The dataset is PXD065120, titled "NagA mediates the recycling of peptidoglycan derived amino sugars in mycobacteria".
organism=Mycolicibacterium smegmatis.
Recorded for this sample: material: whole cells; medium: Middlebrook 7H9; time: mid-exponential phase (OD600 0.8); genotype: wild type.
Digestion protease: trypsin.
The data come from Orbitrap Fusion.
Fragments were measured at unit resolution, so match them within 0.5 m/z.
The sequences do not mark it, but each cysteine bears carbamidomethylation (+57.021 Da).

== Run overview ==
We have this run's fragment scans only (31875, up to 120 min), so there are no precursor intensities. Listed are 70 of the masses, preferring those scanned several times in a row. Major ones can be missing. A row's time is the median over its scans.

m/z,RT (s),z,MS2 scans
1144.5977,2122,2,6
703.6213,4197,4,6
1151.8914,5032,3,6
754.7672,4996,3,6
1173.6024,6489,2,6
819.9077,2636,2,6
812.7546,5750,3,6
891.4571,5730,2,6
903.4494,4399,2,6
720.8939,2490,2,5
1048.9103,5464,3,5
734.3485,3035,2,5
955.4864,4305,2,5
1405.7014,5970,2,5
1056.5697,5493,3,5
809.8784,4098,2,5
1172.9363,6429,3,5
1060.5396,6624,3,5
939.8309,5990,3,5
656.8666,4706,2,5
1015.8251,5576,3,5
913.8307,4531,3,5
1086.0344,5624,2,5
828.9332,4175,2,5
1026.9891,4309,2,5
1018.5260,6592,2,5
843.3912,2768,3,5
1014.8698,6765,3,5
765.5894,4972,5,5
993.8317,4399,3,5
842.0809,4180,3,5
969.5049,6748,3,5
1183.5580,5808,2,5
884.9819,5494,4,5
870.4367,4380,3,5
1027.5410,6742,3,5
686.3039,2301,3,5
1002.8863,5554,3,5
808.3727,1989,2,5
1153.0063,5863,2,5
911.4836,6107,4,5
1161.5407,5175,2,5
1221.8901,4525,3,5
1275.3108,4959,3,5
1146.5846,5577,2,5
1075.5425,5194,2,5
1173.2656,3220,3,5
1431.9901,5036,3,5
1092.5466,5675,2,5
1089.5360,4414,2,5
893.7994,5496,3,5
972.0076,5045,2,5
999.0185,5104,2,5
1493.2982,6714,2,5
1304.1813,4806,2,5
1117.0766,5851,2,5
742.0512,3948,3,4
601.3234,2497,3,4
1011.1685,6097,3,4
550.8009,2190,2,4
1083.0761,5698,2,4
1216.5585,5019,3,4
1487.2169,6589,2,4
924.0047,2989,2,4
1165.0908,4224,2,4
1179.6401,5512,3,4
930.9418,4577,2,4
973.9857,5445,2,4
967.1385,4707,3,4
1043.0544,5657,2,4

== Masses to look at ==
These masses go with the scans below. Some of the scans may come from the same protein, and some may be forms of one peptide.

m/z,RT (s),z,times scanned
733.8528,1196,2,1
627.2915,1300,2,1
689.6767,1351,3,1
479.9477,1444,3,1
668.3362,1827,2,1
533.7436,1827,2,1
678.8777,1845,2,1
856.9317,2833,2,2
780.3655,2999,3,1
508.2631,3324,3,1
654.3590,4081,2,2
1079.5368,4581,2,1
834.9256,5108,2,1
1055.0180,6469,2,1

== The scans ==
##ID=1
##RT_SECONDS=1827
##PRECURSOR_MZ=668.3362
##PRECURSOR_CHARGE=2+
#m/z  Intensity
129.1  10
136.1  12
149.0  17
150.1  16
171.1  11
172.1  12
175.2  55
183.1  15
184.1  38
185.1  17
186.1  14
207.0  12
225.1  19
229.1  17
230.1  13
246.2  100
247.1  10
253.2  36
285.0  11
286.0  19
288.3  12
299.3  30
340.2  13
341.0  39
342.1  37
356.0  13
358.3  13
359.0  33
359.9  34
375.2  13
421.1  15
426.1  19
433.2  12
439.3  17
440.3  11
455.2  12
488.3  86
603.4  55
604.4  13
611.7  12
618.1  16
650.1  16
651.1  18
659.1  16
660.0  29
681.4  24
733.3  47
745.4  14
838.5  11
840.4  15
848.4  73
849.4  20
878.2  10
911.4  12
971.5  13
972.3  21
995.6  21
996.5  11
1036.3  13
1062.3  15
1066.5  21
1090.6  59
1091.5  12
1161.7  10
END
Fragment assignments: 136.1 -> immonium Y, 175.2 -> y1, 229.1 -> y2-NH3, 246.2 -> y2, 253.2 -> b2-NH3, 358.3 -> y3-NH3, 359.9 -> y6^2+, 375.2 -> y3, 488.3 -> y4, 603.4 -> y5, 604.4 -> y5 13C, 733.3 -> b6, 848.4 -> b7, 849.4 -> b7 13C, 995.6 -> y8, 996.5 -> y8 13C, 1066.5 -> y9, 1090.6 -> b9, 1091.5 -> b9 13C, 1161.7 -> b10
Assignment: LRANYDDLEAR (prob. 99%)
Source protein: Poly(A) polymerase PcnA (pcnB, I7GBZ5)

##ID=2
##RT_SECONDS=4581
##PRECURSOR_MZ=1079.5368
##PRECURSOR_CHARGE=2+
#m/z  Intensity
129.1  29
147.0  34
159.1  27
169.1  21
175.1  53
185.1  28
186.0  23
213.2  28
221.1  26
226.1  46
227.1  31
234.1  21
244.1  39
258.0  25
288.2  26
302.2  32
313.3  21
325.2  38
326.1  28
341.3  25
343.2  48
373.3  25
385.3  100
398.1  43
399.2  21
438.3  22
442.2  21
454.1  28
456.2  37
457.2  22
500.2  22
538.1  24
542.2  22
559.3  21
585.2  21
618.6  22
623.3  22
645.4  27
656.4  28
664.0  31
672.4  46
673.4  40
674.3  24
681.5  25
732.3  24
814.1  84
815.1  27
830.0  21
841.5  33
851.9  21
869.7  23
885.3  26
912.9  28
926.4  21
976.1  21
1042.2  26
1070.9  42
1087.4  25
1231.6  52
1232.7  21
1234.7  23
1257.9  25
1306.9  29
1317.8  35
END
Fragment assignments: 175.1 -> y1, 226.1 -> b2-H2O, 244.1 -> b2, 288.2 -> y2, 325.2 -> b3-H2O, 343.2 -> b3, 385.3 -> y3, 438.3 -> b4-H2O, 456.2 -> b4, 500.2 -> y4, 672.4 -> b6 or y6, 830.0 -> b16^2+, 851.9 -> y16^2+, 1070.9 -> precursor-H2O^2+, 1231.6 -> y11, 1232.7 -> y11 13C, 1234.7 -> b12-H2O
Assignment: DKVLDTPSAPEVSFGDDPLR (prob. 90%)
Source protein: Poly(A) polymerase PcnA (pcnB, I7GBZ5)

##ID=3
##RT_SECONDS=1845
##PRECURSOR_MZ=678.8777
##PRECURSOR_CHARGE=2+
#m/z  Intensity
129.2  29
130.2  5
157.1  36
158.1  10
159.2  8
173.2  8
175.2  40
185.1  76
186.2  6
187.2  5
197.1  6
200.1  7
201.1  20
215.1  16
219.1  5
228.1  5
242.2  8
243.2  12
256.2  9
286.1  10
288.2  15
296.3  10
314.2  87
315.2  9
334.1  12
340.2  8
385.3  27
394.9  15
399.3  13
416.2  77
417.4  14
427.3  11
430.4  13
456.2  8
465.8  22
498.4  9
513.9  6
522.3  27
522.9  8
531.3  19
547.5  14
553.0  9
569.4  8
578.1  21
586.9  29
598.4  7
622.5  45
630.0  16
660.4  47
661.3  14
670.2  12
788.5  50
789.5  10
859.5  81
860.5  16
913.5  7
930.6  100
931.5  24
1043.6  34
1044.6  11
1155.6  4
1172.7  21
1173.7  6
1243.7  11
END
Fragment assignments: 157.1 -> a2 or y1-H2O, 175.2 -> y1, 185.1 -> b2, 286.1 -> a3 or y2-NH3, 296.3 -> b3-H2O, 314.2 -> b3, 394.9 -> y6^2+, 399.3 -> a4 or y3-NH3, 416.2 -> y3, 417.4 -> y3 13C, 427.3 -> b4, 430.4 -> y7^2+, 465.8 -> y8^2+, 498.4 -> b5, 522.3 -> y9^2+, 531.3 -> y4, 569.4 -> b6, 586.9 -> y10^2+, 622.5 -> y11^2+, 660.4 -> y5, 661.3 -> y5 13C, 670.2 -> precursor-H2O^2+, 788.5 -> y6, 789.5 -> y6 13C, 859.5 -> y7, 860.5 -> y7 13C, 930.6 -> y8, 931.5 -> y8 13C, 1043.6 -> y9, 1044.6 -> y9 13C, 1155.6 -> y10-NH3, 1172.7 -> y10, 1173.7 -> y10 13C, 1243.7 -> y11
Assignment: IAELAAKEDLQR (prob. 99%)
Source protein: Poly(A) polymerase PcnA (pcnB, I7GBZ5)

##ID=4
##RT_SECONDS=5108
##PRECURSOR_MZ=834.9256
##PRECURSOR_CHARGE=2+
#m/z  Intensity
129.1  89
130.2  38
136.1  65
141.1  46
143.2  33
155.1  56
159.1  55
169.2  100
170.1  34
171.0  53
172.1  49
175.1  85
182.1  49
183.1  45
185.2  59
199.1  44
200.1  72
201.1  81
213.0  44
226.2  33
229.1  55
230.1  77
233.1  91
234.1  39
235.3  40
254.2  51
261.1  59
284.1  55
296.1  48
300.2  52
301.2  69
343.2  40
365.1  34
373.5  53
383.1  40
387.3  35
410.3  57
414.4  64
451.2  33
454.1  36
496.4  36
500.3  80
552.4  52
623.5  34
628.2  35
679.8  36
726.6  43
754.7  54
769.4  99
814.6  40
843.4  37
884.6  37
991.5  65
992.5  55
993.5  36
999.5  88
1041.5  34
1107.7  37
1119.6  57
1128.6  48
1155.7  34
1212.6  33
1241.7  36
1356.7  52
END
Fragment assignments: 175.1 -> y1, 200.1 -> b2, 296.1 -> b3-NH3, 387.3 -> y3, 500.3 -> y4, 769.4 -> y7, 884.6 -> y8, 999.5 -> y9, 1128.6 -> y10, 1241.7 -> y11, 1356.7 -> y12
Assignment: QAIDLEDDGPDLVLR (prob. 99%)
Source protein: Poly(A) polymerase PcnA (pcnB, I7GBZ5)

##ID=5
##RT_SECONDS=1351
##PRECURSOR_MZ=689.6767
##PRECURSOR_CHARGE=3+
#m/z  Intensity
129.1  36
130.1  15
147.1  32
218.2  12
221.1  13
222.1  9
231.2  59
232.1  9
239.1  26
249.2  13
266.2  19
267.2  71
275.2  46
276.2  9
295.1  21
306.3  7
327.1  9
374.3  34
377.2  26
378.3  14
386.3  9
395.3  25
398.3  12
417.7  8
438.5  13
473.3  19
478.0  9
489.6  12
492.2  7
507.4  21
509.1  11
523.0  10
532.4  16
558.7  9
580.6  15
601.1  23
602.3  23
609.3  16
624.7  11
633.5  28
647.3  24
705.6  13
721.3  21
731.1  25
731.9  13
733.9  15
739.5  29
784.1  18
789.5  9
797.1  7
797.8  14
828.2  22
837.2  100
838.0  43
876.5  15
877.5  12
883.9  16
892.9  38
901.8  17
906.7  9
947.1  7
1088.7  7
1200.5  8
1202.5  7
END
Fragment assignments: 129.1 -> y1-H2O, 147.1 -> y1, 218.2 -> y2, 249.2 -> b2-NH3, 266.2 -> b2, 275.2 -> y3, 374.3 -> y4, 377.2 -> b3-H2O, 395.3 -> b3, 473.3 -> y5, 489.6 -> b13^3+, 492.2 -> b4, 507.4 -> y9^2+, 602.3 -> y6, 647.3 -> b6-NH3 or y18^3+, 721.3 -> b7, 731.1 -> y14^2+, 739.5 -> y7, 797.8 -> b14^2+, 837.2 -> y16^2+, 876.5 -> y8, 901.8 -> y17^2+
Assignment: KHEPDGGVSFHHHEVVGAK (prob. 99%)
Source protein: Poly(A) polymerase PcnA (pcnB, I7GBZ5)

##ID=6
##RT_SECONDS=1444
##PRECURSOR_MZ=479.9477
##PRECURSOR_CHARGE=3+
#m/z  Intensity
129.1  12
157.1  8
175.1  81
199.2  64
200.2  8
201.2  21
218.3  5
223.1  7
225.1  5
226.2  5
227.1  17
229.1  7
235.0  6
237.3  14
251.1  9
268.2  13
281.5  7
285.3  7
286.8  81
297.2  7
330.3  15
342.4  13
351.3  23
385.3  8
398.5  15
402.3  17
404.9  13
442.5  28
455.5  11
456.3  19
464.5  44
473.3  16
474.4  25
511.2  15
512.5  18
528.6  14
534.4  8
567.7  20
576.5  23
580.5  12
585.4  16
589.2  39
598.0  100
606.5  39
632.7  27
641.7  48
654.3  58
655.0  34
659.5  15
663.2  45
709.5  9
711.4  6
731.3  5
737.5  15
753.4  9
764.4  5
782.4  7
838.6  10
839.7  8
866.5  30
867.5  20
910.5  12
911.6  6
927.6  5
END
Fragment assignments: 157.1 -> y1-H2O, 175.1 -> y1, 199.2 -> a2, 227.1 -> b2, 237.3 -> y4^2+, 286.8 -> y5^2+, 351.3 -> y6^2+, 402.3 -> y3, 442.5 -> y11^3+, 464.5 -> y8^2+, 473.3 -> y4, 606.5 -> y10^2+, 632.7 -> b11^2+, 663.2 -> y11^2+, 737.5 -> b6, 866.5 -> b7, 867.5 -> b7 13C, 910.5 -> y8-NH3, 911.6 -> y8-NH3 13C, 927.6 -> y8
Assignment: LLQRPEEVAARR (prob. 99%)
Source protein: Small ribosomal subunit protein uS5 (rpsE, A0QSG6)

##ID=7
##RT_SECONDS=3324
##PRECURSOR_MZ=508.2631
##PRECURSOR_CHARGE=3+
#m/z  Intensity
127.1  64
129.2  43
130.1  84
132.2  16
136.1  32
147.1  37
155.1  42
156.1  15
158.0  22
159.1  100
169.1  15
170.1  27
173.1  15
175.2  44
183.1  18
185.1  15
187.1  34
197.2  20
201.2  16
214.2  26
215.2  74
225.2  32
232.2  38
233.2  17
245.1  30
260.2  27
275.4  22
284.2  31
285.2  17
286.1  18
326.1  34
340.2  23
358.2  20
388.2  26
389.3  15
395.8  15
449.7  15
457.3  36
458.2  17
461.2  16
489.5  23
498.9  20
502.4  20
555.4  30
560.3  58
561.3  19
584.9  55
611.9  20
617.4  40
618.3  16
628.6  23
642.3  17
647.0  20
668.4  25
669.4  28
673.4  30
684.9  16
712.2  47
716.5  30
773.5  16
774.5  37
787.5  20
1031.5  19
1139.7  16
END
Fragment assignments: 127.1 -> a2, 129.2 -> y1-H2O, 147.1 -> y1, 155.1 -> b2, 187.1 -> y3^2+, 260.2 -> y2, 457.3 -> y12^3+, 489.5 -> y13^3+, 502.4 -> y4, 584.9 -> y10^2+, 617.4 -> y5, 618.3 -> y5 13C, 628.6 -> y11^2+, 684.9 -> y12^2+, 716.5 -> y6, 787.5 -> y7, 1031.5 -> y9
Assignment: GPLSHDEAVDELLK (prob. 99%)
Source protein: Poly(A) polymerase PcnA (pcnB, I7GBZ5)

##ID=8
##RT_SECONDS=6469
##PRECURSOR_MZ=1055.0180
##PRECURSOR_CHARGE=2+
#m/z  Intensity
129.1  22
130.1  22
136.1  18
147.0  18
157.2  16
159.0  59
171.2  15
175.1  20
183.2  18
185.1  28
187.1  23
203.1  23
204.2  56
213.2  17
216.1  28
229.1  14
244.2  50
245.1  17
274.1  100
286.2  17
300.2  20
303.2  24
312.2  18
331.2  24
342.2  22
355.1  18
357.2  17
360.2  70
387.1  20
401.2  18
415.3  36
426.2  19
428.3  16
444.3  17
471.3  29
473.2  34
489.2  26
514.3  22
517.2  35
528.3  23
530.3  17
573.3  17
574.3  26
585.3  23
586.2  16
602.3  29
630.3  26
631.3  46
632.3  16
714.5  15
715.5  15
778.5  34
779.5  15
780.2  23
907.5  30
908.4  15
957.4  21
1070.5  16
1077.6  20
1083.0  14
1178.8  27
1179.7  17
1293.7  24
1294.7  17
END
Fragment assignments: 129.1 -> y1-H2O, 130.1 -> y1-NH3, 147.0 -> y1, 159.0 -> immonium W, 187.1 -> y2-NH3, 204.2 -> y2, 216.1 -> a2, 244.2 -> b2, 286.2 -> y3-NH3, 303.2 -> y3 or a3, 331.2 -> b3, 342.2 -> y4-H2O, 360.2 -> y4, 428.3 -> b4-H2O, 473.2 -> y5, 489.2 -> a5, 517.2 -> b5, 574.3 -> y6, 602.3 -> a6, 630.3 -> b6, 631.3 -> y7, 632.3 -> y7 13C, 778.5 -> y8, 779.5 -> y8 13C, 907.5 -> y9, 908.4 -> y9 13C, 1077.6 -> y11, 1178.8 -> y12, 1179.7 -> y12 13C, 1293.7 -> y13, 1294.7 -> y13 13C
Assignment: GWSDALWDTGIEFGTIGVGK (prob. 99%)
Source protein: Poly(A) polymerase PcnA (pcnB, I7GBZ5)

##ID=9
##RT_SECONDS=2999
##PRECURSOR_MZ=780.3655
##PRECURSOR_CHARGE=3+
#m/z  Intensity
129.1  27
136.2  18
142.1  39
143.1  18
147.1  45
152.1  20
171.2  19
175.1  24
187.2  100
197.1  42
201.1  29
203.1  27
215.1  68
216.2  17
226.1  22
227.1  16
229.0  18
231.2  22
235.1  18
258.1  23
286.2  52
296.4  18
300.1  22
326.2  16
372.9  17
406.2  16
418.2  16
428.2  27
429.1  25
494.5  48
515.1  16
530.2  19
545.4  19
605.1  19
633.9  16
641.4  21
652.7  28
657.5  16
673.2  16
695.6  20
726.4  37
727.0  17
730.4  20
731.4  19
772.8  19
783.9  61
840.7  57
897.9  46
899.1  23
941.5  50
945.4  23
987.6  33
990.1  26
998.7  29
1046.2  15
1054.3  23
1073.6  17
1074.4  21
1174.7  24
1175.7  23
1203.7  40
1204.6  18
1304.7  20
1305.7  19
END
Fragment assignments: 129.1 -> y1-H2O, 147.1 -> y1, 187.2 -> a2, 197.1 -> b2-H2O, 215.1 -> b2, 258.1 -> y2-NH3, 326.2 -> b3-H2O, 406.2 -> y3, 494.5 -> y8^2+, 545.4 -> b5, 652.7 -> y11^2+, 726.4 -> y12^2+, 783.9 -> y13^2+, 840.7 -> y14^2+, 897.9 -> y15^2+, 941.5 -> y16^2+, 987.6 -> y8, 998.7 -> y17^2+, 1203.7 -> y10, 1204.6 -> y10 13C, 1304.7 -> y11, 1305.7 -> y11 13C
Assignment: LTENSDLDFTTDARPEQMQK (prob. 99%)
Source protein: Poly(A) polymerase PcnA (pcnB, I7GBZ5)

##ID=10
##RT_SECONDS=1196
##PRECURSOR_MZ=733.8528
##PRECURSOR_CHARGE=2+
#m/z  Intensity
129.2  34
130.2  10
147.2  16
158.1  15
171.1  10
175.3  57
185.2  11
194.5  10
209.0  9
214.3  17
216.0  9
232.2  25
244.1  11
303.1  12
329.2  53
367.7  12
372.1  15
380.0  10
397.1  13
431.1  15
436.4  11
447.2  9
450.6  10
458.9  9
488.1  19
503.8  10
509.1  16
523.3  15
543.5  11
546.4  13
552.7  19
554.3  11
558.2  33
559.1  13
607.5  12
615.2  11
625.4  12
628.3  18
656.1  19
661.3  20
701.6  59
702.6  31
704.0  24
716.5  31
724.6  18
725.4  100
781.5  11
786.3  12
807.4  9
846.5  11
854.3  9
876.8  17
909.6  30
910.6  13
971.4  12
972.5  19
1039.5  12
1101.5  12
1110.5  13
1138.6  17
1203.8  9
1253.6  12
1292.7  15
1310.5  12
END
Fragment assignments: 158.1 -> y1-NH3, 175.3 -> y1, 214.3 -> b2, 329.2 -> b3, 558.2 -> b6, 559.1 -> b6 13C, 781.5 -> y6, 909.6 -> y7, 910.6 -> y7 13C, 1138.6 -> y10, 1253.6 -> y11, 1292.7 -> b12
Assignment: GRDGGDKSNYIER (prob. 90%)
Source protein: Small ribosomal subunit protein uS5 (rpsE, A0QSG6)

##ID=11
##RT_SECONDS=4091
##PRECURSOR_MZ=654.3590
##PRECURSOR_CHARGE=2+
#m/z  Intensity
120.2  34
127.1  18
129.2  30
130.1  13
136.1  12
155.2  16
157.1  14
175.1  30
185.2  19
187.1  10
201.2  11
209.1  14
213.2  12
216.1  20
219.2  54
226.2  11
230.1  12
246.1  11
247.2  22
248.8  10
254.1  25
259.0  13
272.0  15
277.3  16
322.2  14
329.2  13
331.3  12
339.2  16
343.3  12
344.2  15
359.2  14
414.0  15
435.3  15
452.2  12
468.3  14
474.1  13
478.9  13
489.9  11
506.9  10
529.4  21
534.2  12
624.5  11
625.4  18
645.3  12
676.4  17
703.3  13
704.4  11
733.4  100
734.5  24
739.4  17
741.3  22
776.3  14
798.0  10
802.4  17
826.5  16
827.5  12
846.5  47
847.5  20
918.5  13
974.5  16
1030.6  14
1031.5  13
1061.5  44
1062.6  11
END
Fragment assignments: 157.1 -> y1-H2O, 175.1 -> y1, 219.2 -> a2, 247.2 -> b2, 254.1 -> y2-H2O, 272.0 -> y2, 343.3 -> y3, 529.4 -> y5, 645.3 -> precursor-H2O^2+, 676.4 -> y6, 733.4 -> y7, 734.5 -> y7 13C, 846.5 -> y8, 847.5 -> y8 13C, 974.5 -> y9, 1061.5 -> y10, 1062.6 -> y10 13C
Assignment: FVSQLGFSVAPR (prob. 99%)
Source protein: Poly(A) polymerase PcnA (pcnB, I7GBZ5)

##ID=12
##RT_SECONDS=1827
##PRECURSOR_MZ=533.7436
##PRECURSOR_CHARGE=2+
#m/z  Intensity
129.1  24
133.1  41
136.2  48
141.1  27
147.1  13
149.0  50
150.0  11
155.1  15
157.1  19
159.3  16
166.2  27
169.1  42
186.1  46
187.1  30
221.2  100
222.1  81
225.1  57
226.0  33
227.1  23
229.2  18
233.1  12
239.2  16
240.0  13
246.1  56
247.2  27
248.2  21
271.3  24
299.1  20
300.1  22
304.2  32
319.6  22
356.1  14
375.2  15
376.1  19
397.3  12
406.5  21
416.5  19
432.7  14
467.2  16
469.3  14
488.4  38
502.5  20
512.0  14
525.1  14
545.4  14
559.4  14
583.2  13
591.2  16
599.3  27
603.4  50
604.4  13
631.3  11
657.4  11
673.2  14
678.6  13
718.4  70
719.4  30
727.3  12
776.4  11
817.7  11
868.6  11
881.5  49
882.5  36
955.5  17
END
Against scan 1, the neutral mass is about 269.19 Da lighter. Recurring here: scan 1's y2, y3, y4 and y5.
Fragment assignments: 136.2 -> immonium Y, 157.1 -> y1-H2O, 169.1 -> b2-NH3, 186.1 -> b2, 246.1 -> y2, 375.2 -> y3, 488.4 -> y4, 525.1 -> precursor-H2O^2+, 603.4 -> y5, 604.4 -> y5 13C, 718.4 -> y6, 719.4 -> y6 13C, 881.5 -> y7
Assignment: ANYDDLEAR (prob. 99%)
Source protein: Poly(A) polymerase PcnA (pcnB, I7GBZ5)

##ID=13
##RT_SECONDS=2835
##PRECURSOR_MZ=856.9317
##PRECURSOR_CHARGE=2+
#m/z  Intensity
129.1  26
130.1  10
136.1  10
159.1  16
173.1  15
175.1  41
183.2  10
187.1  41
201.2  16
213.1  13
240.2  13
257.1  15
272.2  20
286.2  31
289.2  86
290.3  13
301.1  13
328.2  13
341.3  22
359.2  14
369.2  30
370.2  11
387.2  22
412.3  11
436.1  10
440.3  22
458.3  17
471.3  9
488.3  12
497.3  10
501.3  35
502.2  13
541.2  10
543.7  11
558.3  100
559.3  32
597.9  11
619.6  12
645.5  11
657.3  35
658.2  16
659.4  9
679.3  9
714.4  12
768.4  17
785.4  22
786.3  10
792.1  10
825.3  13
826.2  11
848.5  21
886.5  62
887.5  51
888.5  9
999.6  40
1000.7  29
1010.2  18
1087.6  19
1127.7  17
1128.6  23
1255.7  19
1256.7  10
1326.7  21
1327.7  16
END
Fragment assignments: 159.1 -> a2, 175.1 -> y1, 187.1 -> b2, 272.2 -> y2-NH3, 286.2 -> b3, 289.2 -> y2, 359.2 -> a4, 369.2 -> b4-H2O, 370.2 -> b4-H2O 13C, 387.2 -> b4, 440.3 -> b5-H2O, 458.3 -> b5, 501.3 -> y4, 502.2 -> y4 13C, 558.3 -> y5, 559.3 -> y5 13C, 657.3 -> y6, 658.2 -> y6 13C, 714.4 -> b7, 768.4 -> y7-NH3, 785.4 -> y7, 786.3 -> y7 13C, 886.5 -> y8, 999.6 -> y9, 1000.7 -> y9 13C, 1127.7 -> y10, 1255.7 -> y11, 1256.7 -> y11 13C, 1326.7 -> y12, 1327.7 -> y12 13C
Assignment: DAVTAQQITQVGPDNR (prob. 99%)
Source protein: Acetyl-CoA acetyltransferase (MSMEI_3524, I7G375)

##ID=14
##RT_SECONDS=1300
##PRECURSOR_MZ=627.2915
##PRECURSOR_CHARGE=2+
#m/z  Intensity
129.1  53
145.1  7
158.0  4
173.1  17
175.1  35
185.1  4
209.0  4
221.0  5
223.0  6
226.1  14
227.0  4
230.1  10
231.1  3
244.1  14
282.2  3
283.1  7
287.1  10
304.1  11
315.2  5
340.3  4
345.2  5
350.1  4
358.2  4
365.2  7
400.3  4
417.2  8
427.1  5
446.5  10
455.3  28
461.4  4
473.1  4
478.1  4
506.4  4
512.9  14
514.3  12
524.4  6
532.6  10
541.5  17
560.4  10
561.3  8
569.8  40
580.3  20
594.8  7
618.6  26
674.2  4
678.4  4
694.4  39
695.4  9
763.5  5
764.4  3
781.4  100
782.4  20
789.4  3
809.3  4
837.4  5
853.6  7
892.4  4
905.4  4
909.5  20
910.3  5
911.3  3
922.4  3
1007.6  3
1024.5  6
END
Against scan 10, this peptide measures about 213.12 Da lighter. Recurring here: scan 10's y1, y6 and y7. Moved by the same mass: scan 10's b6 to 345.2 (b4 here).
Fragment assignments: 145.1 -> a2, 173.1 -> b2, 175.1 -> y1, 230.1 -> b3, 287.1 -> y2-NH3, 304.1 -> y2, 345.2 -> b4, 400.3 -> y3-NH3, 417.2 -> y3, 455.3 -> y7^2+ or b5-H2O, 473.1 -> b5, 512.9 -> y8^2+, 541.5 -> y9^2+, 569.8 -> y10^2+, 580.3 -> y4, 618.6 -> precursor-H2O^2+, 674.2 -> b7, 694.4 -> y5, 695.4 -> y5 13C, 781.4 -> y6, 782.4 -> y6 13C, 837.4 -> b8, 892.4 -> y7-NH3, 909.5 -> y7, 910.3 -> y7 13C, 922.4 -> a9, 1007.6 -> y8-NH3, 1024.5 -> y8
Assignment: DGGDKSNYIER (prob. 99%)
Source protein: Small ribosomal subunit protein uS5 (rpsE, A0QSG6)

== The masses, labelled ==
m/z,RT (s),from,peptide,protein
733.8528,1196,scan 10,GRDGGDKSNYIER,rpsE
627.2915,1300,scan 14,DGGDKSNYIER,rpsE
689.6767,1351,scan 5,KHEPDGGVSFHHHEVVGAK,pcnB
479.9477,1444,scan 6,LLQRPEEVAARR,rpsE
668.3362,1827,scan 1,LRANYDDLEAR,pcnB
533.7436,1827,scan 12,ANYDDLEAR,pcnB
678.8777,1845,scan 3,IAELAAKEDLQR,pcnB
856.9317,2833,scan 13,DAVTAQQITQVGPDNR,Acetyl-CoA acetyltransferase (I7G375)
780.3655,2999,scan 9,LTENSDLDFTTDARPEQMQK,pcnB
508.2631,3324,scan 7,GPLSHDEAVDELLK,pcnB
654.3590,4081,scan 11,FVSQLGFSVAPR,pcnB
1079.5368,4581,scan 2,DKVLDTPSAPEVSFGDDPLR,pcnB
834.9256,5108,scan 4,QAIDLEDDGPDLVLR,pcnB
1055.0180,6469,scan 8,GWSDALWDTGIEFGTIGVGK,pcnB

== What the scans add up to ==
- Scans 1, 2, 3, 4, 5, 7, 8, 9, 11 and 12: 10 peptides of Poly(A) polymerase PcnA (pcnB, I7GBZ5). These scans cover residues 54-73, 77-96, 164-183, 190-201, 280-294, 309-327, 402-424 and 461-474 of its 480 residues.
- Scans 6, 10 and 14: 3 peptides of Small ribosomal subunit protein uS5 (rpsE, A0QSG6). These scans cover residues 27-39 and 171-182 of its 214 residues.